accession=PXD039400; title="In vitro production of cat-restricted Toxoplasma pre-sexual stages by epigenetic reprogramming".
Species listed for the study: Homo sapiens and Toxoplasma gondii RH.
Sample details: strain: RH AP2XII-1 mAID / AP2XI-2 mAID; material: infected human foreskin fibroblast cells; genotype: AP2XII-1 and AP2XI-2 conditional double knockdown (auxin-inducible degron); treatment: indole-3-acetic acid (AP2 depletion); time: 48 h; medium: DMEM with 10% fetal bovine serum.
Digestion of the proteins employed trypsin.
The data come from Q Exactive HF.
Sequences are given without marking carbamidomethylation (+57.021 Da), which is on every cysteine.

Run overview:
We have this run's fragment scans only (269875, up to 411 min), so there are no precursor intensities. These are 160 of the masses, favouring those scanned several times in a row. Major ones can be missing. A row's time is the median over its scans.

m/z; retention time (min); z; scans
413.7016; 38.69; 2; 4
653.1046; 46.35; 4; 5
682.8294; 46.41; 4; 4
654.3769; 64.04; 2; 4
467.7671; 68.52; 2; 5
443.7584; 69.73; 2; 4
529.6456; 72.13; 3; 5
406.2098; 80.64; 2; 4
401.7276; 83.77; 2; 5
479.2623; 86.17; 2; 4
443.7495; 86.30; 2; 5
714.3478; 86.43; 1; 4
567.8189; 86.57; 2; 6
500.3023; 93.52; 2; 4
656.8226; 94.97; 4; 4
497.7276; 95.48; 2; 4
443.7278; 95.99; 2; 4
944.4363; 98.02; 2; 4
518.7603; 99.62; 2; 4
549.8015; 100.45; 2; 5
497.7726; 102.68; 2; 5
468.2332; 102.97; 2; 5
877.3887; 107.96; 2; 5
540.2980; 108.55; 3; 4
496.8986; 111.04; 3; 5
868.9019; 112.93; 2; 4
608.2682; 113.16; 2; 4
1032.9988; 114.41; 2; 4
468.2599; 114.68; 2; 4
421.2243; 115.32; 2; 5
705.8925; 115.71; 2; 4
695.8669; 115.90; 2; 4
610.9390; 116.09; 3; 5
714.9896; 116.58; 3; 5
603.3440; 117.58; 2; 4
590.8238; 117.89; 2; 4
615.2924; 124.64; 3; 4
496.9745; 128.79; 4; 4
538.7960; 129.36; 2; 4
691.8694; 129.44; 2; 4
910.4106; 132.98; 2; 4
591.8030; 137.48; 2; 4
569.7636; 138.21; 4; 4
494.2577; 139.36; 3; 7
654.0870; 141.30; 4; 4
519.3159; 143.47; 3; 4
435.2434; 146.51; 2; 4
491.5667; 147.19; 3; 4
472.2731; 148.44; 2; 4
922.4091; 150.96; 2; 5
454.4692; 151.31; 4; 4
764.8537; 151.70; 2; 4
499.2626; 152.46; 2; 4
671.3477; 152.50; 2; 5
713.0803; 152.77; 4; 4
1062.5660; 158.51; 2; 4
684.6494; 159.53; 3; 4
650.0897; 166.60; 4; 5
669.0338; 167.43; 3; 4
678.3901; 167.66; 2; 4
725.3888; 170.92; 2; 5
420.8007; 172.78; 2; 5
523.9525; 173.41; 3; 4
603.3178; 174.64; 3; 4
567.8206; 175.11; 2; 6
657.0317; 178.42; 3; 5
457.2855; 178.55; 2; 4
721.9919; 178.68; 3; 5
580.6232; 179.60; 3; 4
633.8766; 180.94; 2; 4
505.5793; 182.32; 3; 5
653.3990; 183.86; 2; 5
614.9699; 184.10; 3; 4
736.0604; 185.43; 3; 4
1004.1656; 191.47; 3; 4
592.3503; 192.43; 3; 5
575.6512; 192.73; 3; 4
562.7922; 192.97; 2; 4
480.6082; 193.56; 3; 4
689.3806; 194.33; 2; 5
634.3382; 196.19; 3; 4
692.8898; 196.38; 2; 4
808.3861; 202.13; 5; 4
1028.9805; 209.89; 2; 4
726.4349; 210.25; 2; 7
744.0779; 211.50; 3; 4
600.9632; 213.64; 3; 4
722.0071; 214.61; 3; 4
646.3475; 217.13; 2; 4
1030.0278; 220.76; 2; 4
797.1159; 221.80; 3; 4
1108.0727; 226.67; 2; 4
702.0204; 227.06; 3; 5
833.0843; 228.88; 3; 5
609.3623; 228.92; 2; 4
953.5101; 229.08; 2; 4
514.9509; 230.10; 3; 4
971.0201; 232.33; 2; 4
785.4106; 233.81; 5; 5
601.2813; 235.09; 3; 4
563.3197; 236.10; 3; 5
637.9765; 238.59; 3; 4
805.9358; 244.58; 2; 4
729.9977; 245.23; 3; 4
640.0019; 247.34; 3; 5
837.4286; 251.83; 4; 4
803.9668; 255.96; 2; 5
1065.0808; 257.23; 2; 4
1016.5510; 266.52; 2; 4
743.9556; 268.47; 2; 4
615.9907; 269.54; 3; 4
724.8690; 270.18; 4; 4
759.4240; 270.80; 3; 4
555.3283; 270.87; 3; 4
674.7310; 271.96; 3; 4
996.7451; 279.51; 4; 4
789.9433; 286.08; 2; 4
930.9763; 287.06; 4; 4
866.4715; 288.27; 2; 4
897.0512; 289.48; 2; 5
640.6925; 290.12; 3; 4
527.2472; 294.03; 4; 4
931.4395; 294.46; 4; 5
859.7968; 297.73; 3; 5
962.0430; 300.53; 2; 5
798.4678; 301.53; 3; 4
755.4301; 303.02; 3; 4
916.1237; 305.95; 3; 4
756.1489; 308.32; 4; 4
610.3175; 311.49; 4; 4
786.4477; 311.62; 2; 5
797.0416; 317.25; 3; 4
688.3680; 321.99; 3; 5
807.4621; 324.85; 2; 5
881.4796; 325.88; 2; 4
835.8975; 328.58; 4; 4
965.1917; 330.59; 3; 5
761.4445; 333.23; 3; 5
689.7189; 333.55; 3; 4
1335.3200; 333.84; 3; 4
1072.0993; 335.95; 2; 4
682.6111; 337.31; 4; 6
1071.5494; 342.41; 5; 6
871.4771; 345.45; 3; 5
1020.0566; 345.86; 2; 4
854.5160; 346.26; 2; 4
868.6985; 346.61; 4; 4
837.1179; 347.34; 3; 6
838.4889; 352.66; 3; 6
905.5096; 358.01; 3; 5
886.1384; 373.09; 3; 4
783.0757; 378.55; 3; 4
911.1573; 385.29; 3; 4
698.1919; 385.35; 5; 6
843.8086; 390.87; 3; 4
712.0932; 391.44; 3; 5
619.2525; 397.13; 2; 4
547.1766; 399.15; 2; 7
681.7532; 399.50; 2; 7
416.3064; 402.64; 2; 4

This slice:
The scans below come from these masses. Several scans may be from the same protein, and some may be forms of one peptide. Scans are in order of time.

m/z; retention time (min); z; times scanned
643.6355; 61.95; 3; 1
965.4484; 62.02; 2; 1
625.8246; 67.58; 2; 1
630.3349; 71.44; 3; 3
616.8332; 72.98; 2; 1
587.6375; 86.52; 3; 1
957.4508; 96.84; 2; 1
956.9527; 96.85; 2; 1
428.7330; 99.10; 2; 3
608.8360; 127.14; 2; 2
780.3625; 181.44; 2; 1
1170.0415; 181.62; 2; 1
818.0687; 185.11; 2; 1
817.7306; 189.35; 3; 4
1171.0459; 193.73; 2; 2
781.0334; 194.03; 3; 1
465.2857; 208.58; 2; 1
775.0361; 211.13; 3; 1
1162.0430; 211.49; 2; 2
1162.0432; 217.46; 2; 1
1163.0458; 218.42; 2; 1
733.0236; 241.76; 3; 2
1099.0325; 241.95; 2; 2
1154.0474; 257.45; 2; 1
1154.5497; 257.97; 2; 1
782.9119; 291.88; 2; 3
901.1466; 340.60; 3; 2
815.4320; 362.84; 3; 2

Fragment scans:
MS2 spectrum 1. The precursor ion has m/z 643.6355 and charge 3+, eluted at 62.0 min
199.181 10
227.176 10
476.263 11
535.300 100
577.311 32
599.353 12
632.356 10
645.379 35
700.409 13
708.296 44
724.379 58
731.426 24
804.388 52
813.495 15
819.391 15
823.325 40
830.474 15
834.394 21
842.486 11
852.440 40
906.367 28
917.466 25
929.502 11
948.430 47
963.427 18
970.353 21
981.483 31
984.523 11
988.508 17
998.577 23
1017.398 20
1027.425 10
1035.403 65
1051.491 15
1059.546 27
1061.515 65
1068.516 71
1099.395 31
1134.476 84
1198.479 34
Peak identities: 535.300 b5+ | 632.356 b6+ | 708.296 y6+ | 731.426 b7+ | 823.325 y7+ | 830.474 b8+ | 906.367 y8-CH4SO+ | 970.353 y8+ | 1035.403 y9-CH4SO+ | 1099.395 y9+ | 1134.476 y10-CH4SO+ | 1198.479 y10+
Proposed sequence: IHVANPVVEM[Oxidation]DGDEMTR
Match probability: 90%
From: isocitrate dehydrogenase (NADP(+)) (TGVEG_313140, A0A125YST2, Toxoplasma gondii)

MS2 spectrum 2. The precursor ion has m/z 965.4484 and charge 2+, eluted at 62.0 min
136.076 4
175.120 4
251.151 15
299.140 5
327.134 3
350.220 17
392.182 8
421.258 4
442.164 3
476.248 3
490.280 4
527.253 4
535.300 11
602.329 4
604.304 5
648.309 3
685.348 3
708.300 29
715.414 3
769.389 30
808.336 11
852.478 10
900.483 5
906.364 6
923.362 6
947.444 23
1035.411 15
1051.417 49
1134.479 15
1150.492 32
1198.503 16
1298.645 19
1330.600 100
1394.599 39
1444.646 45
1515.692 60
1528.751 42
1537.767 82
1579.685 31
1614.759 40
Peak identities: 175.120 y1+ | 251.151 b2+ | 350.220 b3+ | 421.258 b4+ | 535.300 b5+ | 708.300 y6+ | 906.364 y8-CH4SO+ | 1035.411 y9-CH4SO+ | 1134.479 y10-CH4SO+ | 1330.600 y12-CH4SO+ | 1394.599 y12+ | 1444.646 y13-CH4SO+ | 1579.685 y14+ | 1614.759 y15-CH4SO+
Proposed sequence: IHVANPVVEM[Oxidation]DGDEMTR as its M+1 isotope
Match probability: 80%
From: isocitrate dehydrogenase (NADP(+)) (TGVEG_313140, A0A125YST2, Toxoplasma gondii), if the peptide is right

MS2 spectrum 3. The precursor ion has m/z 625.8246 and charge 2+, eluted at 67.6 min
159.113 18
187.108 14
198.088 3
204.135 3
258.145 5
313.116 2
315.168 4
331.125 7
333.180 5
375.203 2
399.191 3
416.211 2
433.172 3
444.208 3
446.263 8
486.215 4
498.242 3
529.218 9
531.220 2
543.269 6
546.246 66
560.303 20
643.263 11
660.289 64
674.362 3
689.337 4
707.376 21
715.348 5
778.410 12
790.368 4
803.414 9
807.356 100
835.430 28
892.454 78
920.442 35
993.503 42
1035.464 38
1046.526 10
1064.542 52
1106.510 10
Peak identities: 159.113 a2+ | 187.108 b2+ | 204.135 y2+ | 258.145 b3+ | 315.168 y3-H2O+ | 333.180 y3+ | 375.203 internal-FNL | 416.211 b5+ | 446.263 y4+ | 560.303 y5+ | 707.376 y6+ | 778.410 y7+ | 835.430 y8+ | 892.454 y9+ | 993.503 y10+ | 1046.526 y11-H2O+ | 1064.542 y11+
Proposed sequence: SVATGGAFNLEGK
Match probability: 99%
From: isocitrate dehydrogenase (NADP(+)) (TGVEG_313140, A0A125YST2, Toxoplasma gondii)

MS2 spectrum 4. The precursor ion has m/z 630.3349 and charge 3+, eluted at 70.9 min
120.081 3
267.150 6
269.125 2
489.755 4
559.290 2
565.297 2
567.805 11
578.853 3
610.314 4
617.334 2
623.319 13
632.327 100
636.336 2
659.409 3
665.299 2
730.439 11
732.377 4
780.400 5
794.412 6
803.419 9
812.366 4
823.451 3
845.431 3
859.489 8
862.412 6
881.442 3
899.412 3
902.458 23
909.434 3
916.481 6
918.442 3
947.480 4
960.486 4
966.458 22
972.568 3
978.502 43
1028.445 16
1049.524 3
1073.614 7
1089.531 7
Peak identities: 659.409 y6+ | 730.439 y7+ | 823.451 y15++ | 859.489 y8+ | 899.412 b8-H2O+ | 972.568 y9+ | 1073.614 y10+
Proposed sequence: DQTEDKVTLEAAEAIKK
Match probability: 90%
From: isocitrate dehydrogenase (NADP(+)) (TGVEG_313140, A0A125YST2, Toxoplasma gondii)
Probably mixed in: FFGDSAASM[Oxidation]AIK (2+, m/z 630.80): 565.297 y5+ | 636.336 y6+ | 909.434 y9+ | 966.458 y10+

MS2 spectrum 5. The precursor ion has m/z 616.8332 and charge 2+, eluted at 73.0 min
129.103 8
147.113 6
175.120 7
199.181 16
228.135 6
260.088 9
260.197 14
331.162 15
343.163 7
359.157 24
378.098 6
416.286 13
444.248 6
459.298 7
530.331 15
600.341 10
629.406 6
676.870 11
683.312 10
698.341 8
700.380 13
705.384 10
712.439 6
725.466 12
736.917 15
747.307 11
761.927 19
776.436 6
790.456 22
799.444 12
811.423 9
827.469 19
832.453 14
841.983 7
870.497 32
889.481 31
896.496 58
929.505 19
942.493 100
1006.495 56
Peak identities: 129.103 y1-H2O+ | 147.113 y1+ | 199.181 a2+ | 260.197 y2+ | 459.298 y4+ | 530.331 y5+ | 629.406 y6+ | 712.439 y7-CH4SO+ | 776.436 y7+ | 827.469 y8-CH4SO+ | 942.493 y9-CH4SO+ | 1006.495 y9+
Proposed sequence: LIDDM[Oxidation]VAQALK
Match probability: 50%
Other contenders: LIDDM[Oxidation]VAQAIK (50%)
The sequence fits with Ile and with Leu.
From: isocitrate dehydrogenase (NADP(+)) (TGVEG_313140, A0A125YST2, Toxoplasma gondii)

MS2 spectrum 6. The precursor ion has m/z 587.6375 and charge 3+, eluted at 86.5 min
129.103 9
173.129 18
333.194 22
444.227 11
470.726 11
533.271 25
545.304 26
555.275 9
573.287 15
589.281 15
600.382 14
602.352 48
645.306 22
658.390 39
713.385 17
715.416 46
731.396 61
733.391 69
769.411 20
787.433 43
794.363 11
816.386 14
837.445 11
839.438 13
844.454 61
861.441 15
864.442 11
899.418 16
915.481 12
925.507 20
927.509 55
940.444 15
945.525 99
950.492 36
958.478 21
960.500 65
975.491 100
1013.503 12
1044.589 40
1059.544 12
Compared with scan 4, this peptide measures about 128.09 Da lighter. Shifted by that mass: scan 4's y7+ to 602.352 (y6+ here), y8+ to 731.396 (y7+ here), y10+ to 945.525 (y9+ here).
Peak identities: 129.103 y1-H2O+ | 602.352 y6+ | 713.385 y7-H2O+ | 731.396 y7+ | 899.418 b8-H2O+ | 927.509 y9-H2O+ | 945.525 y9+ | 1044.589 y10+
Proposed sequence: DQTEDKVTLEAAEAIK
Match probability: 90%
From: isocitrate dehydrogenase (NADP(+)) (TGVEG_313140, A0A125YST2, Toxoplasma gondii)

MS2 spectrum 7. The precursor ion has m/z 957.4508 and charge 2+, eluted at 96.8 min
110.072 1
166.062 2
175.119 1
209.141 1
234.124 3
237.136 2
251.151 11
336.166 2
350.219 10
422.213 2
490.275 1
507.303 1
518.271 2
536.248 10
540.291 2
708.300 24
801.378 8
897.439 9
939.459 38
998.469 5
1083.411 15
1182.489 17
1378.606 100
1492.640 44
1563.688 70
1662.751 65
Peak identities: 110.072 imm. H | 175.119 y1+ | 209.141 internal-HV-CO | 237.136 internal-HV | 251.151 b2+ | 350.219 b3+ | 422.213 internal-HVAN | 518.271 b5-NH3+ | 536.248 y4+ | 708.300 y6+ | 1083.411 y9+ | 1182.489 y10+ | 1378.606 y12+ | 1492.640 y13+ | 1563.688 y14+ | 1662.751 y15+
Proposed sequence: IHVANPVVEMDGDEMTR as its M+1 isotope
Match probability: 99%
From: isocitrate dehydrogenase (NADP(+)) (TGVEG_313140, A0A125YST2, Toxoplasma gondii)

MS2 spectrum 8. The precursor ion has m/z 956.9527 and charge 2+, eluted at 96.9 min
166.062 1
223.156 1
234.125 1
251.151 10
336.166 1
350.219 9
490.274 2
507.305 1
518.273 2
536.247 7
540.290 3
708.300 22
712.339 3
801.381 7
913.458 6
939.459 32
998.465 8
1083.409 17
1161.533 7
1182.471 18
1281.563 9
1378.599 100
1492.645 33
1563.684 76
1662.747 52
Relative to scan 1, this peptide measures about 15.99 Da lighter. Shared peaks include that scan's y6+. Moved by the same mass: that scan's y9+ to 1083.409, y10+ to 1182.471.
Peak identities: 223.156 a2+ | 251.151 b2+ | 350.219 b3+ | 518.273 b5-NH3+ | 536.247 y4+ | 708.300 y6+ | 1083.409 y9+ | 1182.471 y10+ | 1378.599 y12+ | 1492.645 y13+ | 1563.684 y14+ | 1662.747 y15+
Proposed sequence: IHVANPVVEMDGDEMTR
Match probability: 99%
From: isocitrate dehydrogenase (NADP(+)) (TGVEG_313140, A0A125YST2, Toxoplasma gondii)

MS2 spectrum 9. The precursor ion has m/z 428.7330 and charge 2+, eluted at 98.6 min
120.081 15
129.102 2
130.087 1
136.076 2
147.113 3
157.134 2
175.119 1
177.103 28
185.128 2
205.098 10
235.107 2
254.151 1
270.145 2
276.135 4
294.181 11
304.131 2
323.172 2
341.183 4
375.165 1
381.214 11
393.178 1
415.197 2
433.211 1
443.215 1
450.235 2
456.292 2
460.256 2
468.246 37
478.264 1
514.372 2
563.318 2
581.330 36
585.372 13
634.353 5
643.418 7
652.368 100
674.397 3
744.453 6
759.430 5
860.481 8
Peak identities: 120.081 imm. F | 129.102 y1-H2O+ | 130.087 y1-NH3+ | 147.113 y1+ | 157.134 internal-AL-CO | 177.103 a2+ | 185.128 internal-AL | 205.098 b2+ | 235.107 internal-SF | 276.135 b3+ | 294.181 y2+ | 381.214 y3+ | 450.235 y4-H2O+ | 468.246 y4+ | 563.318 y5-H2O+ | 581.330 y5+ | 634.353 y6-H2O+ | 652.368 y6+
Proposed sequence: GFALSSFK
Match probability: 99%
From: isocitrate dehydrogenase (NADP(+)) (TGVEG_313140, A0A125YST2, Toxoplasma gondii)

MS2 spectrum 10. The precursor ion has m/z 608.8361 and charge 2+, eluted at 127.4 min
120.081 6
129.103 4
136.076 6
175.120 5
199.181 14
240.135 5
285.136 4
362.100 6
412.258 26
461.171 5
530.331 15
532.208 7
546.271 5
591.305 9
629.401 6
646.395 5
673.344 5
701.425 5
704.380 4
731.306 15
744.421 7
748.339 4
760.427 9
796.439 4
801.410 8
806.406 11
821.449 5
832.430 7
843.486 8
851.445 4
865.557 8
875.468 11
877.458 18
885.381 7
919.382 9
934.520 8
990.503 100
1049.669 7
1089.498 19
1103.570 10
Peak identities: 129.103 y1-H2O+ | 199.181 a2+ | 362.100 internal-DDM | 461.171 internal-DDMV | 530.331 y5+ | 629.401 y6+ | 760.427 y7+ | 875.468 y8+ | 990.503 y9+ | 1103.570 y10+
Proposed sequence: LIDDMVAQALK
Match probability: 50%
Other contenders: LIDDMVAQAIK (50%)
The sequence fits with Ile and with Leu.
From: isocitrate dehydrogenase (NADP(+)) (TGVEG_313140, A0A125YST2, Toxoplasma gondii)

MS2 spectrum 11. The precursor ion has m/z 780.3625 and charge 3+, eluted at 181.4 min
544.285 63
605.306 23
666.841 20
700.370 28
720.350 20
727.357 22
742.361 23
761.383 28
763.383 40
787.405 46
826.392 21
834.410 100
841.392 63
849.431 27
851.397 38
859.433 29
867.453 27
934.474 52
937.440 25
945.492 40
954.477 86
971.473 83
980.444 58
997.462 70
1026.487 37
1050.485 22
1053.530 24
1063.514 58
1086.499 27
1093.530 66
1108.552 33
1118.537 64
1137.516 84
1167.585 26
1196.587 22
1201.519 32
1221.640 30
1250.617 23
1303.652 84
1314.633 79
Peak identities: 720.350 y6+ | 834.410 y7+ | 980.444 y8-NH3+ | 997.462 y8+ | 1137.516 y10-CH4SO+ | 1201.519 y10+
Proposed sequence: VFSFSGPGVM[Oxidation]LGM[Oxidation]YNTEDSIR
Match probability: 60%
From: isocitrate dehydrogenase (NADP(+)) (TGVEG_313140, A0A125YST2, Toxoplasma gondii), if the peptide is right
Probably mixed in: TDHLISISPSNLEFSGVPGASGR (3+, m/z 781.07): 544.285 y6+ | 700.370 y8+ | 787.405 y9+ | 867.453 b8+ | 934.474 y10+ | 1063.514 y11+

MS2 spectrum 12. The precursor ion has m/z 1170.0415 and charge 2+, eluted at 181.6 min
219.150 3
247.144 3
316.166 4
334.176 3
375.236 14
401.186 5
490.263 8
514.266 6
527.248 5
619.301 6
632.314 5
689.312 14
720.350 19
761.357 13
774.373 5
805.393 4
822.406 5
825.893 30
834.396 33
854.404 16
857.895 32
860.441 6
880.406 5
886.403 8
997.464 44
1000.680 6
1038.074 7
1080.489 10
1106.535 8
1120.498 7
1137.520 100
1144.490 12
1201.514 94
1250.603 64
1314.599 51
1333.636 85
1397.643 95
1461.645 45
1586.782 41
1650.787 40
Peak identities: 219.150 a2+ | 247.144 b2+ | 316.166 b3-H2O+ | 334.176 b3+ | 375.236 y3+ | 401.186 internal-PGVM[Oxidation] | 490.263 y4+ | 514.266 internal-PGVM[Oxidation]L | 619.301 y5+ | 720.350 y6+ | 761.357 b8-H2O+ | 825.893 y15-CH4SO++ | 834.396 y7+ | 854.404 y16-CH4SO++ | 857.895 y15++ | 860.441 b9-H2O+ | 886.403 y16++ | 997.464 y8+ | 1080.489 y9-CH4SO+ | 1120.498 y20++ | 1137.520 y10-CH4SO+ | 1144.490 y9+ | 1201.514 y10+ | 1250.603 y11-CH4SO+ | 1314.599 y11+ | 1397.643 y12-CH4SO+ | 1461.645 y12+ | 1650.787 y15-CH4SO+
Proposed sequence: VFSFSGPGVM[Oxidation]LGM[Oxidation]YNTEDSIR
Match probability: 99%
From: isocitrate dehydrogenase (NADP(+)) (TGVEG_313140, A0A125YST2, Toxoplasma gondii)

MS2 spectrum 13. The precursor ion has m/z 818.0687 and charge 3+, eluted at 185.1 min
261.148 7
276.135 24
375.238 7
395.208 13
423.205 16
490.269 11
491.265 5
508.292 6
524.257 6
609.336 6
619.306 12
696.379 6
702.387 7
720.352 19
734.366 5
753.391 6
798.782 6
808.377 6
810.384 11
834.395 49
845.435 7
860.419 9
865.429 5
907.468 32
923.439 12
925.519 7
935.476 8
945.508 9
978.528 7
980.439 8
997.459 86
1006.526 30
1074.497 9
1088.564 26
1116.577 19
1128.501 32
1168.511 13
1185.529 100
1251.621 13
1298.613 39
Peak identities: 375.238 b3+ | 490.269 y4+ | 609.336 b5+ | 619.306 y5+ | 696.379 b6+ | 720.352 y6+ | 753.391 b7+ | 834.395 y7+ | 907.468 b9+ | 980.439 y8-NH3+ | 997.459 y8+ | 1006.526 b10+ | 1128.501 y9+ | 1168.511 y10-NH3+ | 1185.529 y10+ | 1298.613 y11+
Proposed sequence: KVFSFSGPGVM[Oxidation]LGMYNTEDSIR as its M+1 isotope
Match probability: 99%
From: isocitrate dehydrogenase (NADP(+)) (TGVEG_313140, A0A125YST2, Toxoplasma gondii)

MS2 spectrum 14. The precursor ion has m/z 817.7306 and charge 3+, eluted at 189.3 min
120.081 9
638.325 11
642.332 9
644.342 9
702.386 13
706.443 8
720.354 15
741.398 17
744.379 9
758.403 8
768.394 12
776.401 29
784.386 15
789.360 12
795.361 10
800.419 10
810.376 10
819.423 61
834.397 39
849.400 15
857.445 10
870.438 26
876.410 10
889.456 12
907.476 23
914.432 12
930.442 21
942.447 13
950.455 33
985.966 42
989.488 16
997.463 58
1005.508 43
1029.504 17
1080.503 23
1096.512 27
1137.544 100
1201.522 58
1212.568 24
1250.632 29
Relative to scan 12, this peptide measures about 112.10 Da heavier. Shared peaks include that scan's y6+, y7+, y8+ and y10+.
Peak identities: 120.081 imm. F | 720.354 y6+ | 834.397 y7+ | 889.456 b9-H2O+ | 907.476 b9+ | 997.463 y8+ | 1080.503 y9-CH4SO+ | 1201.522 y10+
Proposed sequence: KVFSFSGPGVMLGM[Oxidation]YNTEDSIR
Match probability: 60%
From: isocitrate dehydrogenase (NADP(+)) (TGVEG_313140, A0A125YST2, Toxoplasma gondii), if the peptide is right

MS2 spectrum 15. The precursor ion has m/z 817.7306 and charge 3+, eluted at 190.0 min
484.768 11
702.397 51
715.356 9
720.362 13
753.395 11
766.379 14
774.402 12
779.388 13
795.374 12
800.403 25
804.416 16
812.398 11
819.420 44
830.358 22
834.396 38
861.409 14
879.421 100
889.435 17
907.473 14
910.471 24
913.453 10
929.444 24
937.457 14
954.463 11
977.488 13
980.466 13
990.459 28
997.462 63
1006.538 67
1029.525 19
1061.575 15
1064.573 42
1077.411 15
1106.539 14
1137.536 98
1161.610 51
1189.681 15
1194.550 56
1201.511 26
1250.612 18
Compared with scan 12, the neutral mass is about 112.10 Da heavier. Recurring here: scan 12's y7+, y8+ and y10+.
Peak identities: 753.395 b7+ | 834.396 y7+ | 907.473 b9+ | 997.462 y8+ | 1006.538 b10+ | 1201.511 y10+ | 1250.612 y11-CH4SO+
Proposed sequence: KVFSFSGPGVMLGM[Oxidation]YNTEDSIR
Match probability: 85%
Other contenders: KVFSFSGPGVM[Oxidation]LGMYNTEDSIR (5%)
Too few site-determining ions to place the modification firmly.
From: isocitrate dehydrogenase (NADP(+)) (TGVEG_313140, A0A125YST2, Toxoplasma gondii)

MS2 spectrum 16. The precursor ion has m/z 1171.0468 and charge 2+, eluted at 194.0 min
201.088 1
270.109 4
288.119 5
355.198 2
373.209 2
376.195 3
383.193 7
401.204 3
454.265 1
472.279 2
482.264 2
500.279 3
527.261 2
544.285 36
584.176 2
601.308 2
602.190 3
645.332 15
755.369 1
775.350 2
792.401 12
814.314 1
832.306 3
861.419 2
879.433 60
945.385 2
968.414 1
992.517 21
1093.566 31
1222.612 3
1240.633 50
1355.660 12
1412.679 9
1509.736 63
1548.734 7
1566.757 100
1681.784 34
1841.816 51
Peak identities: 201.088 b2+ | 270.109 b3-H2O+ | 288.119 b3+ | 373.209 a4+ | 376.195 y4+ | 383.193 b4-H2O+ | 401.204 b4+ | 482.264 b5-H2O+ | 527.261 y6-NH3+ | 544.285 y6+ | 645.332 y7+ | 755.369 y15++ | 792.401 y8+ | 861.419 y9-H2O+ | 879.433 y9+ | 968.414 b10-H2O+ | 992.517 y10+ | 1093.566 y11+ | 1222.612 y12-H2O+ | 1240.633 y12+ | 1355.660 y13+ | 1412.679 y14+ | 1509.736 y15+ | 1548.734 y16-H2O+ | 1566.757 y16+ | 1681.784 y17+ | 1841.816 y18+
Proposed sequence: AESLVCDGPGDFTISFTPAGGSR
Match probability: 99%
From: isocitrate dehydrogenase (NADP(+)) (TGVEG_313140, A0A125YST2, Toxoplasma gondii)

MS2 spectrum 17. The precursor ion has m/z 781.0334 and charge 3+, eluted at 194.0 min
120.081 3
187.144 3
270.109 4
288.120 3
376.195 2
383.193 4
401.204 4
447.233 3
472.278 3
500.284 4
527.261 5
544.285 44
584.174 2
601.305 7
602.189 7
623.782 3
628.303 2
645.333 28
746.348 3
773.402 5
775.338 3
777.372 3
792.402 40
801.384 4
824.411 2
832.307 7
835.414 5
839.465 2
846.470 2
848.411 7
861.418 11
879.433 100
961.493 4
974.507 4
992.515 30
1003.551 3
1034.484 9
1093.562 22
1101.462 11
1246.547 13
Same neutral mass as scan 16, in a different charge state and at about the same time. The peaks in common include that scan's b4+, y4+, y6+, y7+, y8+, y9+, y10+ and y11+.
Peak identities: 120.081 imm. F | 270.109 b3-H2O+ | 288.120 b3+ | 376.195 y4+ | 383.193 b4-H2O+ | 401.204 b4+ | 447.233 y5+ | 527.261 y6-NH3+ | 544.285 y6+ | 628.303 y7-NH3+ | 645.333 y7+ | 775.338 b7+ | 792.402 y8+ | 861.418 y9-H2O+ | 879.433 y9+ | 974.507 y10-H2O+ | 992.515 y10+ | 1093.562 y11+ | 1101.462 b11+
Proposed sequence: AESLVCDGPGDFTISFTPAGGSR
Match probability: 99%
From: isocitrate dehydrogenase (NADP(+)) (TGVEG_313140, A0A125YST2, Toxoplasma gondii)

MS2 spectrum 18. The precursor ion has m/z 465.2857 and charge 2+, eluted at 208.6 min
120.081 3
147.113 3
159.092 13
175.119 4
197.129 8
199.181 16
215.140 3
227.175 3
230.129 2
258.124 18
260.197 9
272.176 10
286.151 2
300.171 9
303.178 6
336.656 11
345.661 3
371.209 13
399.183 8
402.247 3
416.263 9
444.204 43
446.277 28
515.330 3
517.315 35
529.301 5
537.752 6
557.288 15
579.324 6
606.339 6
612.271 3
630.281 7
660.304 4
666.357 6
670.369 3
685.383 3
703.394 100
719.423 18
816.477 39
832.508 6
Peak identities: 147.113 y1+ | 159.092 imm. W | 199.181 a2+ | 227.175 b2+ | 230.129 internal-WA-CO | 258.124 internal-WA | 260.197 y2+ | 272.176 internal-LW-CO | 300.171 internal-LW | 371.209 internal-LWA | 444.204 internal-WAW | 446.277 y3+ | 517.315 y4+ | 557.288 internal-LWAW | 670.369 b5+ | 703.394 y5+ | 816.477 y6+
Proposed sequence: ILWAWIK
Match probability: 99%
From: isocitrate dehydrogenase (NADP(+)) (TGVEG_313140, A0A125YST2, Toxoplasma gondii)

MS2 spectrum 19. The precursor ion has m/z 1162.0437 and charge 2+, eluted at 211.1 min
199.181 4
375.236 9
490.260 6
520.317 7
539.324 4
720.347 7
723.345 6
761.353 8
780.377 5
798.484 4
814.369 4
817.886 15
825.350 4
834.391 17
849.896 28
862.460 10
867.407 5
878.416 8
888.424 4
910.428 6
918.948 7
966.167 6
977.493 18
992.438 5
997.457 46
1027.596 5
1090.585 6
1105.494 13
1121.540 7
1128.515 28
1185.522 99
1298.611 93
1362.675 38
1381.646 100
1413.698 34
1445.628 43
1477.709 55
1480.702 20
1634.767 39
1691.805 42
Compared with scan 12, the neutral mass is about 16.00 Da lighter. The peaks in common include scan 12's y3+, y4+, y6+, y7+ and y8+. Moved by the same mass, divided by the ion's charge: that scan's y9+ to 1128.515, y10+ to 1185.522, y11+ to 1298.611, y12+ to 1445.628, y15++ to 849.896.
Peak identities: 375.236 y3+ | 490.260 y4+ | 720.347 y6+ | 761.353 b8-H2O+ | 834.391 y7+ | 849.896 y15++ | 878.416 y16++ | 997.457 y8+ | 1128.515 y9+ | 1185.522 y10+ | 1298.611 y11+ | 1381.646 y12-CH4SO+ | 1445.628 y12+ | 1480.702 y13-CH4SO+ | 1691.805 y16-CH4SO+
Proposed sequence: VFSFSGPGVM[Oxidation]LGMYNTEDSIR
Match probability: 99%
From: isocitrate dehydrogenase (NADP(+)) (TGVEG_313140, A0A125YST2, Toxoplasma gondii)

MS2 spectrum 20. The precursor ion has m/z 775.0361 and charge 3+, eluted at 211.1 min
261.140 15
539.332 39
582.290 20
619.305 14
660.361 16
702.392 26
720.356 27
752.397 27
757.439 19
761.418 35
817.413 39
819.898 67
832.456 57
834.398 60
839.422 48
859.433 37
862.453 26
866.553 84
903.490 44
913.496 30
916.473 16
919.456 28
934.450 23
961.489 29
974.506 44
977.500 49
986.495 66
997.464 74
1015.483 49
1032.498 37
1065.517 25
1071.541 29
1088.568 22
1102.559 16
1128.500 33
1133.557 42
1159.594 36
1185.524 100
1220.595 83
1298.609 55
Same neutral mass as scan 19, at another charge and at about the same time. Shared peaks include scan 19's y6+, y7+, y8+, y9+, y10+ and y11+.
Peak identities: 619.305 y5+ | 720.356 y6+ | 834.398 y7+ | 997.464 y8+ | 1128.500 y9+ | 1185.524 y10+ | 1298.609 y11+
Proposed sequence: VFSFSGPGVM[Oxidation]LGMYNTEDSIR
Match probability: 90%
From: isocitrate dehydrogenase (NADP(+)) (TGVEG_313140, A0A125YST2, Toxoplasma gondii)

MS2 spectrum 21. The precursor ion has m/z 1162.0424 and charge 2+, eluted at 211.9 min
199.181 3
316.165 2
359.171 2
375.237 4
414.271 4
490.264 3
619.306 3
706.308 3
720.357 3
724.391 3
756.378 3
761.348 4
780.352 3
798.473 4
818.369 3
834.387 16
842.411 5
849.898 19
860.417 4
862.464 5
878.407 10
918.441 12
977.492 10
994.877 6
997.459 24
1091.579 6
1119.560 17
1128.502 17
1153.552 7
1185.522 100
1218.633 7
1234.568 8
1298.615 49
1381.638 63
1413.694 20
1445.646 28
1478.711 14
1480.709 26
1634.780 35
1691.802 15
The same precursor as scan 19. Recurring here: that scan's y6+, y8+, y9+, y10+, y11+, y12+, y15++ and y16++.
Peak identities: 316.165 b3-H2O+ | 375.237 y3+ | 490.264 y4+ | 619.306 y5+ | 720.357 y6+ | 849.898 y15++ | 878.407 y16++ | 997.459 y8+ | 1128.502 y9+ | 1185.522 y10+ | 1298.615 y11+ | 1381.638 y12-CH4SO+ | 1445.646 y12+ | 1480.709 y13-CH4SO+ | 1634.780 y15-CH4SO+ | 1691.802 y16-CH4SO+
Proposed sequence: VFSFSGPGVM[Oxidation]LGMYNTEDSIR
Match probability: 99%
From: isocitrate dehydrogenase (NADP(+)) (TGVEG_313140, A0A125YST2, Toxoplasma gondii)

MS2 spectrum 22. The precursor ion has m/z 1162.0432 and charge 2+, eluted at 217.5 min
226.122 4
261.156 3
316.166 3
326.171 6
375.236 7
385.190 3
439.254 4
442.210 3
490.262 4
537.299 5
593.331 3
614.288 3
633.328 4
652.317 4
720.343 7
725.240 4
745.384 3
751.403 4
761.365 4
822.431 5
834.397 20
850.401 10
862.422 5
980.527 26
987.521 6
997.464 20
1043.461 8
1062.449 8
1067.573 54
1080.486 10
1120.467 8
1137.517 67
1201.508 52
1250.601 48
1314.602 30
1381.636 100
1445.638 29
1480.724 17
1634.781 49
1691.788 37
The same precursor as scan 19, but 6 min later. A modification may sit on another residue here, which would move the fragments between the two sites. Shared peaks include that scan's y3+, y4+, y6+, y7+, y8+ and y12+.
Peak identities: 316.166 b3-H2O+ | 375.236 y3+ | 385.190 internal-PGVM | 490.262 y4+ | 720.343 y6+ | 761.365 b8-H2O+ | 834.397 y7+ | 997.464 y8+ | 1137.517 y10-CH4SO+ | 1201.508 y10+ | 1250.601 y11-CH4SO+ | 1314.602 y11+ | 1381.636 y12-CH4SO+ | 1445.638 y12+ | 1634.781 y15-CH4SO+
Proposed sequence: VFSFSGPGVMLGM[Oxidation]YNTEDSIR
Match probability: 90%
From: isocitrate dehydrogenase (NADP(+)) (TGVEG_313140, A0A125YST2, Toxoplasma gondii)

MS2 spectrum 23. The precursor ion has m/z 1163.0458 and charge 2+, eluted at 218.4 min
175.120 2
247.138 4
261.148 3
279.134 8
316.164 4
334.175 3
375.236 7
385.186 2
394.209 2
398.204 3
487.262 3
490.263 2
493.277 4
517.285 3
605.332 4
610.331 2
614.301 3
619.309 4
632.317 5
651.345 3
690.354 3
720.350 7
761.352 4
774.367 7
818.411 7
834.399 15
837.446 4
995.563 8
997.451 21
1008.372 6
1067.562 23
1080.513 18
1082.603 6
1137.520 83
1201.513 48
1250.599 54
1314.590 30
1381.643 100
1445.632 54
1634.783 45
Peak identities: 175.120 y1+ | 316.164 b3-H2O+ | 334.175 b3+ | 375.236 y3+ | 490.263 y4+ | 619.309 y5+ | 720.350 y6+ | 761.352 b8-H2O+ | 834.399 y7+ | 997.451 y8+ | 1137.520 y10-CH4SO+ | 1201.513 y10+ | 1250.599 y11-CH4SO+ | 1314.590 y11+ | 1381.643 y12-CH4SO+ | 1445.632 y12+ | 1634.783 y15-CH4SO+
Proposed sequence: VFSFSGPGVMLGM[Oxidation]YNTEDSIR as its M+2 isotope
Match probability: 99%
From: isocitrate dehydrogenase (NADP(+)) (TGVEG_313140, A0A125YST2, Toxoplasma gondii)

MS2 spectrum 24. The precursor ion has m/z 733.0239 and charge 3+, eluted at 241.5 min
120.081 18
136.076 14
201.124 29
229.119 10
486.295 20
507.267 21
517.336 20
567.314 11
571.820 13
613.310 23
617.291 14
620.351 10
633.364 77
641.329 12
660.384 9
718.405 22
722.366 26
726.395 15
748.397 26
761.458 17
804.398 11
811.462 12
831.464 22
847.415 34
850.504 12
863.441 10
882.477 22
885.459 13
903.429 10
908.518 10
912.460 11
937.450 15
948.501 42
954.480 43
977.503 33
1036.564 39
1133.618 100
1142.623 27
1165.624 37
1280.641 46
Peak identities: 120.081 imm. F | 136.076 imm. Y | 201.124 a2+ | 229.119 b2+ | 633.364 y5+ | 722.366 y11++ | 761.458 y6+ | 847.415 y13++ | 908.518 y7+ | 1036.564 y8+ | 1165.624 y9+ | 1280.641 y10+
Proposed sequence: DIFQSYYDEQFKPLFEK
Match probability: 99%
From: isocitrate dehydrogenase (NADP(+)) (TGVEG_313140, A0A125YST2, Toxoplasma gondii)

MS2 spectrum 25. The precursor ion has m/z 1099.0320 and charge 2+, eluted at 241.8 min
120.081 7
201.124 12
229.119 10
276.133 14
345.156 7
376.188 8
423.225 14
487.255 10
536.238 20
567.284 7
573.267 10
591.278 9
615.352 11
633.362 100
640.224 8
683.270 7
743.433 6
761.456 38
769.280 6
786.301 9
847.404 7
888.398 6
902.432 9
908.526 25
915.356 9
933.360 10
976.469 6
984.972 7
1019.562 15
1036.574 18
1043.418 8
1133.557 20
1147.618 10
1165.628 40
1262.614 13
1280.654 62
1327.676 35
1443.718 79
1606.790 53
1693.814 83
Same neutral mass as scan 24, in a different charge state and at about the same time. Shared peaks include that scan's b2+, y5+, y6+, y7+, y9+, y10+ and y13++.
Peak identities: 120.081 imm. F | 201.124 a2+ | 229.119 b2+ | 276.133 internal-FQ | 376.188 b3+ | 423.225 y3+ | 487.255 internal-PLFE | 573.267 b5-H2O+ | 591.278 b5+ | 615.352 y5-H2O+ | 633.362 y5+ | 761.456 y6+ | 847.404 y13++ | 902.432 y14-H2O++ | 908.526 y7+ | 976.469 y15-NH3++ | 984.972 y15++ | 1019.562 y8-NH3+ | 1147.618 y9-H2O+ | 1165.628 y9+ | 1280.654 y10+ | 1443.718 y11+ | 1606.790 y12+ | 1693.814 y13+
Proposed sequence: DIFQSYYDEQFKPLFEK
Match probability: 99%
From: isocitrate dehydrogenase (NADP(+)) (TGVEG_313140, A0A125YST2, Toxoplasma gondii)

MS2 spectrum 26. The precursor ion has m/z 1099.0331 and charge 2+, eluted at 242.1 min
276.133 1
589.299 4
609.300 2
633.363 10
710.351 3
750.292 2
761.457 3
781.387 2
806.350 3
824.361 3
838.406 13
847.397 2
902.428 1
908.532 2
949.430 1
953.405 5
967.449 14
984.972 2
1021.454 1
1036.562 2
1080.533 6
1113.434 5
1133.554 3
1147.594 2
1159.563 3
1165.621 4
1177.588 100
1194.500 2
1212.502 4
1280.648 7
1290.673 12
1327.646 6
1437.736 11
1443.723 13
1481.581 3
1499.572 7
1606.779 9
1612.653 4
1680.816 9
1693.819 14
The same neutral mass as scan 24, at another charge. Recurring here: scan 24's y5+, y6+, y7+, y9+, y10+ and y13++.
Peak identities: 633.363 y5+ | 761.457 y6+ | 838.406 y13-H2O++ | 847.397 y13++ | 902.428 y14-H2O++ | 908.532 y7+ | 984.972 y15++ | 1147.594 y9-H2O+ | 1165.621 y9+ | 1280.648 y10+ | 1443.723 y11+ | 1606.779 y12+ | 1693.819 y13+
Proposed sequence: DIFQSYYDEQFKPLFEK
Match probability: 99%
From: isocitrate dehydrogenase (NADP(+)) (TGVEG_313140, A0A125YST2, Toxoplasma gondii)
Probably mixed in: EHPDMTIECVDDGLGGEFLPLEGATSSYPR (3+, m/z 1098.17): 609.300 y5+ | 710.351 y6+ | 781.387 y7+ | 824.361 b7+ | 953.405 b8+ | 967.449 y9+ | 1080.533 y10+ | 1113.434 b9+ | 1177.588 y11+ | 1212.502 b10+ | 1290.673 y12+ | 1437.736 y13+ | 1499.572 b13+ | 1612.653 b14+ | 1680.816 y16+

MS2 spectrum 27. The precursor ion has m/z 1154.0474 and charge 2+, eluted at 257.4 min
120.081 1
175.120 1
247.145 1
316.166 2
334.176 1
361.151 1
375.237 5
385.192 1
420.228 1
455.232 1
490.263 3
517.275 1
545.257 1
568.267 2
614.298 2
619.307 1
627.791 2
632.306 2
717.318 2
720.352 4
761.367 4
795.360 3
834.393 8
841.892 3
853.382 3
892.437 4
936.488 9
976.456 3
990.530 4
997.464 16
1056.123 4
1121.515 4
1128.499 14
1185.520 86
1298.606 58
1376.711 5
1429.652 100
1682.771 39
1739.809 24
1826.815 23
Relative to scan 21, the neutral mass is about 15.99 Da lighter. Shared peaks include scan 21's y3+, y4+, y5+, y6+, y8+, y9+, y10+ and y11+. Shifted by that mass, divided by the ion's charge: that scan's y12+ to 1429.652, y15++ to 841.892.
Peak identities: 120.081 imm. F | 175.120 y1+ | 247.145 b2+ | 316.166 b3-H2O+ | 334.176 b3+ | 375.237 y3+ | 385.192 internal-PGVM | 490.263 y4+ | 568.267 b5+ | 619.307 y5+ | 720.352 y6+ | 761.367 b8-H2O+ | 834.393 y7+ | 841.892 y15++ | 997.464 y8+ | 1128.499 y9+ | 1185.520 y10+ | 1298.606 y11+ | 1429.652 y12+ | 1682.771 y15+ | 1739.809 y16+ | 1826.815 y17+
Proposed sequence: VFSFSGPGVMLGMYNTEDSIR
Match probability: 99%
From: isocitrate dehydrogenase (NADP(+)) (TGVEG_313140, A0A125YST2, Toxoplasma gondii)

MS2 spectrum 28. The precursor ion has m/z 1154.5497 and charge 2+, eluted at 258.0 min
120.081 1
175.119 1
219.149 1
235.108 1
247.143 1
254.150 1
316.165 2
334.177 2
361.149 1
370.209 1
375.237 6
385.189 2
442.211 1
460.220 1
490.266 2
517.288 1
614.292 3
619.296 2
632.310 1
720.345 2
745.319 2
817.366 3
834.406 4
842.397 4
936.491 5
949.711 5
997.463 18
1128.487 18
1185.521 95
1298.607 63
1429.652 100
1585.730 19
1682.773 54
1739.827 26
Peak identities: 120.081 imm. F | 175.119 y1+ | 219.149 a2+ | 235.108 internal-FS | 247.143 b2+ | 254.150 internal-PGV | 316.165 b3-H2O+ | 334.177 b3+ | 375.237 y3+ | 385.189 internal-PGVM | 490.266 y4+ | 619.296 y5+ | 720.345 y6+ | 817.366 y7-NH3+ | 834.406 y7+ | 997.463 y8+ | 1128.487 y9+ | 1185.521 y10+ | 1298.607 y11+ | 1429.652 y12+ | 1585.730 y14+ | 1682.773 y15+ | 1739.827 y16+
Proposed sequence: VFSFSGPGVMLGMYNTEDSIR as its M+1 isotope
Match probability: 99%
From: isocitrate dehydrogenase (NADP(+)) (TGVEG_313140, A0A125YST2, Toxoplasma gondii)

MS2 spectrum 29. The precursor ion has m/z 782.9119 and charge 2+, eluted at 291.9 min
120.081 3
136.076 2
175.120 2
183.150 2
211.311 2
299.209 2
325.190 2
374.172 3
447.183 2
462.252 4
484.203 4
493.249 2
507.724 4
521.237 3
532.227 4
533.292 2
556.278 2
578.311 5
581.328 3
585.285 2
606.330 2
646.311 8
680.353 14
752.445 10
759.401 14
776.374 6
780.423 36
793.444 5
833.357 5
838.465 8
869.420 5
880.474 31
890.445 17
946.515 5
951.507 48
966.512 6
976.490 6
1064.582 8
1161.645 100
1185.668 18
Peak identities: 120.081 imm. F | 175.120 y1+ | 325.190 internal-NPI | 462.252 y3+ | 484.203 b5-NH3+ | 533.292 y4+ | 581.328 y10++ | 680.353 y5+ | 793.444 y6+ | 880.474 y7+ | 951.507 y8+ | 1064.582 y9+ | 1161.645 y10+
Proposed sequence: TSTNPIASIFAWTR
Match probability: 99%
From: isocitrate dehydrogenase (NADP(+)) (TGVEG_313140, A0A125YST2, Toxoplasma gondii) (or a close relative)

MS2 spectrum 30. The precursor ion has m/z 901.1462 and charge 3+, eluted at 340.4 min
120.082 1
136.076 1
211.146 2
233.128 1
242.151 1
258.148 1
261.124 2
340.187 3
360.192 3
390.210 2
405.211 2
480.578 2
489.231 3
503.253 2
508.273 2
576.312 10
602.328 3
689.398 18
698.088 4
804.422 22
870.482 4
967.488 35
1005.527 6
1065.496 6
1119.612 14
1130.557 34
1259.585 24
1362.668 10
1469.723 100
Peak identities: 120.082 imm. F | 136.076 imm. Y | 211.146 internal-IP | 233.128 internal-PY-CO | 258.148 b2+ | 261.124 internal-PY | 340.187 internal-EIP | 360.192 internal-PYV | 390.210 y3+ | 503.253 internal-PLEY | 576.312 y5+ | 689.398 y6+ | 804.422 y7+ | 967.488 y8+ | 1119.612 b9+ | 1130.557 y9+ | 1259.585 y10+ | 1469.723 y12+
Proposed sequence: EKLLFPYVEIPLEYYDLSVTNR
Match probability: 90%
From: isocitrate dehydrogenase (NADP(+)) (TGVEG_313140, A0A125YST2, Toxoplasma gondii)

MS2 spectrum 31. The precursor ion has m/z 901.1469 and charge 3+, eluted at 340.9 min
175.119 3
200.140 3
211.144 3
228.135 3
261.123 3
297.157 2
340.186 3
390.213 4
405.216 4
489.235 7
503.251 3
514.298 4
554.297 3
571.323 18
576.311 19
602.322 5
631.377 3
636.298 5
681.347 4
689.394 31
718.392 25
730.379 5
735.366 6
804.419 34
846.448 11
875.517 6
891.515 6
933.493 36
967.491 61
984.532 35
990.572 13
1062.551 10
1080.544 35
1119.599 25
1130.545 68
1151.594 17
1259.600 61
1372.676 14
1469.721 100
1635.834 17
The same precursor as scan 30. Shared peaks include scan 30's y3+, y5+, y6+, y7+, y8+, y9+, y10+ and y12+.
Peak identities: 175.119 y1+ | 211.144 internal-IP | 261.123 internal-PY | 340.186 internal-EIP | 390.213 y3+ | 489.235 internal-PYVE | 503.251 internal-PLEY | 576.311 y5+ | 602.322 internal-PYVEI | 631.377 b5+ | 689.394 y6+ | 735.366 y12++ | 804.419 y7+ | 891.515 b7+ | 967.491 y8+ | 990.572 b8+ | 1119.599 b9+ | 1130.545 y9+ | 1259.600 y10+ | 1372.676 y11+ | 1469.721 y12+
Proposed sequence: EKLLFPYVEIPLEYYDLSVTNR
Match probability: 99%
From: isocitrate dehydrogenase (NADP(+)) (TGVEG_313140, A0A125YST2, Toxoplasma gondii)

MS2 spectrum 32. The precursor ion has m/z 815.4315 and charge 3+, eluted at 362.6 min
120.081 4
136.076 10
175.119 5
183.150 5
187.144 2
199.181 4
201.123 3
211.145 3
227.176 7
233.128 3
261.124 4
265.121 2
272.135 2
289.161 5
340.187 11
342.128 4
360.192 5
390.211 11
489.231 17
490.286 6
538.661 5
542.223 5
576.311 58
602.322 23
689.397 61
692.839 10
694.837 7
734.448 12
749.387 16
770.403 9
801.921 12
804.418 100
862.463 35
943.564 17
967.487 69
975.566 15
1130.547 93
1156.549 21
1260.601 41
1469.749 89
Against scan 30, this peptide measures about 257.14 Da lighter. The peaks in common include scan 30's y3+, y5+, y6+, y7+, y8+, y9+ and y12+. Moved by the same mass: that scan's b9+ to 862.463 (b7+ here).
Peak identities: 120.081 imm. F | 136.076 imm. Y | 175.119 y1+ | 183.150 internal-IP-CO | 199.181 a2+ | 201.123 internal-LS | 211.145 internal-IP | 227.176 b2+ | 233.128 internal-PY-CO | 261.124 internal-PY | 272.135 y2-NH3+ | 289.161 y2+ | 340.187 internal-EIP | 360.192 internal-PYV | 390.211 y3+ | 576.311 y5+ | 602.322 internal-PYVEI | 689.397 y6+ | 804.418 y7+ | 862.463 b7+ | 967.487 y8+ | 975.566 b8+ | 1130.547 y9+ | 1469.749 y12+
Proposed sequence: LLFPYVEIPLEYYDLSVTNR
Match probability: 99%
From: isocitrate dehydrogenase (NADP(+)) (TGVEG_313140, A0A125YST2, Toxoplasma gondii)

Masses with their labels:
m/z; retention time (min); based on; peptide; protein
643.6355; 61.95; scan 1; IHVANPVVEM[Oxidation]DGDEMTR; isocitrate dehydrogenase (NADP(+)) (A0A125YST2)
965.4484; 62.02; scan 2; IHVANPVVEM[Oxidation]DGDEMTR as its M+1 isotope (uncertain); isocitrate dehydrogenase (NADP(+)) (A0A125YST2), if the peptide is right
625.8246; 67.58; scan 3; SVATGGAFNLEGK; isocitrate dehydrogenase (NADP(+)) (A0A125YST2)
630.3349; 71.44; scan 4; DQTEDKVTLEAAEAIKK; isocitrate dehydrogenase (NADP(+)) (A0A125YST2)
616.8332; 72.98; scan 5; LIDDM[Oxidation]VAQALK (I or L uncertain); isocitrate dehydrogenase (NADP(+)) (A0A125YST2)
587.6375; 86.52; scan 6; DQTEDKVTLEAAEAIK; isocitrate dehydrogenase (NADP(+)) (A0A125YST2)
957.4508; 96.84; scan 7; IHVANPVVEMDGDEMTR as its M+1 isotope; isocitrate dehydrogenase (NADP(+)) (A0A125YST2)
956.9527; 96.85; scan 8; IHVANPVVEMDGDEMTR; isocitrate dehydrogenase (NADP(+)) (A0A125YST2)
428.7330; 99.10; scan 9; GFALSSFK; isocitrate dehydrogenase (NADP(+)) (A0A125YST2)
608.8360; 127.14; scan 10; LIDDMVAQALK (I or L uncertain); isocitrate dehydrogenase (NADP(+)) (A0A125YST2)
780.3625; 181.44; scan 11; VFSFSGPGVM[Oxidation]LGM[Oxidation]YNTEDSIR (uncertain); isocitrate dehydrogenase (NADP(+)) (A0A125YST2), if the peptide is right
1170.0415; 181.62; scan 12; VFSFSGPGVM[Oxidation]LGM[Oxidation]YNTEDSIR; isocitrate dehydrogenase (NADP(+)) (A0A125YST2)
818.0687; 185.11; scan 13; KVFSFSGPGVM[Oxidation]LGMYNTEDSIR as its M+1 isotope; isocitrate dehydrogenase (NADP(+)) (A0A125YST2)
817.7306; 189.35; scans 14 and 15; KVFSFSGPGVMLGM[Oxidation]YNTEDSIR (site uncertain); isocitrate dehydrogenase (NADP(+)) (A0A125YST2)
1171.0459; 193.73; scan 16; AESLVCDGPGDFTISFTPAGGSR; isocitrate dehydrogenase (NADP(+)) (A0A125YST2)
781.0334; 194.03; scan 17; AESLVCDGPGDFTISFTPAGGSR; isocitrate dehydrogenase (NADP(+)) (A0A125YST2)
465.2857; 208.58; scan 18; ILWAWIK; isocitrate dehydrogenase (NADP(+)) (A0A125YST2)
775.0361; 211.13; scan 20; VFSFSGPGVM[Oxidation]LGMYNTEDSIR; isocitrate dehydrogenase (NADP(+)) (A0A125YST2)
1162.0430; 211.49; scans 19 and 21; VFSFSGPGVM[Oxidation]LGMYNTEDSIR; isocitrate dehydrogenase (NADP(+)) (A0A125YST2)
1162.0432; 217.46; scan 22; VFSFSGPGVMLGM[Oxidation]YNTEDSIR; isocitrate dehydrogenase (NADP(+)) (A0A125YST2)
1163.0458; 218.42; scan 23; VFSFSGPGVMLGM[Oxidation]YNTEDSIR as its M+2 isotope; isocitrate dehydrogenase (NADP(+)) (A0A125YST2)
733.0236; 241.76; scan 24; DIFQSYYDEQFKPLFEK; isocitrate dehydrogenase (NADP(+)) (A0A125YST2)
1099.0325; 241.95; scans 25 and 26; DIFQSYYDEQFKPLFEK; isocitrate dehydrogenase (NADP(+)) (A0A125YST2)
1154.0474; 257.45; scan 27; VFSFSGPGVMLGMYNTEDSIR; isocitrate dehydrogenase (NADP(+)) (A0A125YST2)
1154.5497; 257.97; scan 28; VFSFSGPGVMLGMYNTEDSIR as its M+1 isotope; isocitrate dehydrogenase (NADP(+)) (A0A125YST2)
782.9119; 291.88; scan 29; TSTNPIASIFAWTR; isocitrate dehydrogenase (NADP(+)) (A0A125YST2) (or a close relative)
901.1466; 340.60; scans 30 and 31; EKLLFPYVEIPLEYYDLSVTNR; isocitrate dehydrogenase (NADP(+)) (A0A125YST2)
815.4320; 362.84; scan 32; LLFPYVEIPLEYYDLSVTNR; isocitrate dehydrogenase (NADP(+)) (A0A125YST2)

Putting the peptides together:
- Scans 1, 3, 4, 5, 6, 7, 8, 9, 10, 12, 13, 15, 16, 17, 18, 19, 20, 21, 22, 23, 24, 25, 26, 27, 28, 29, 30, 31 and 32: 14 peptides of isocitrate dehydrogenase (NADP(+)) (TGVEG_313140, A0A125YST2, Toxoplasma gondii). These scans cover residues 163-238, 313-335, 339-368, 395-411, 420-430 and 495-508 of its 621 residues. 1 of the peptides could also come from a close relative. Scans 2, 11 and 14 may belong here too.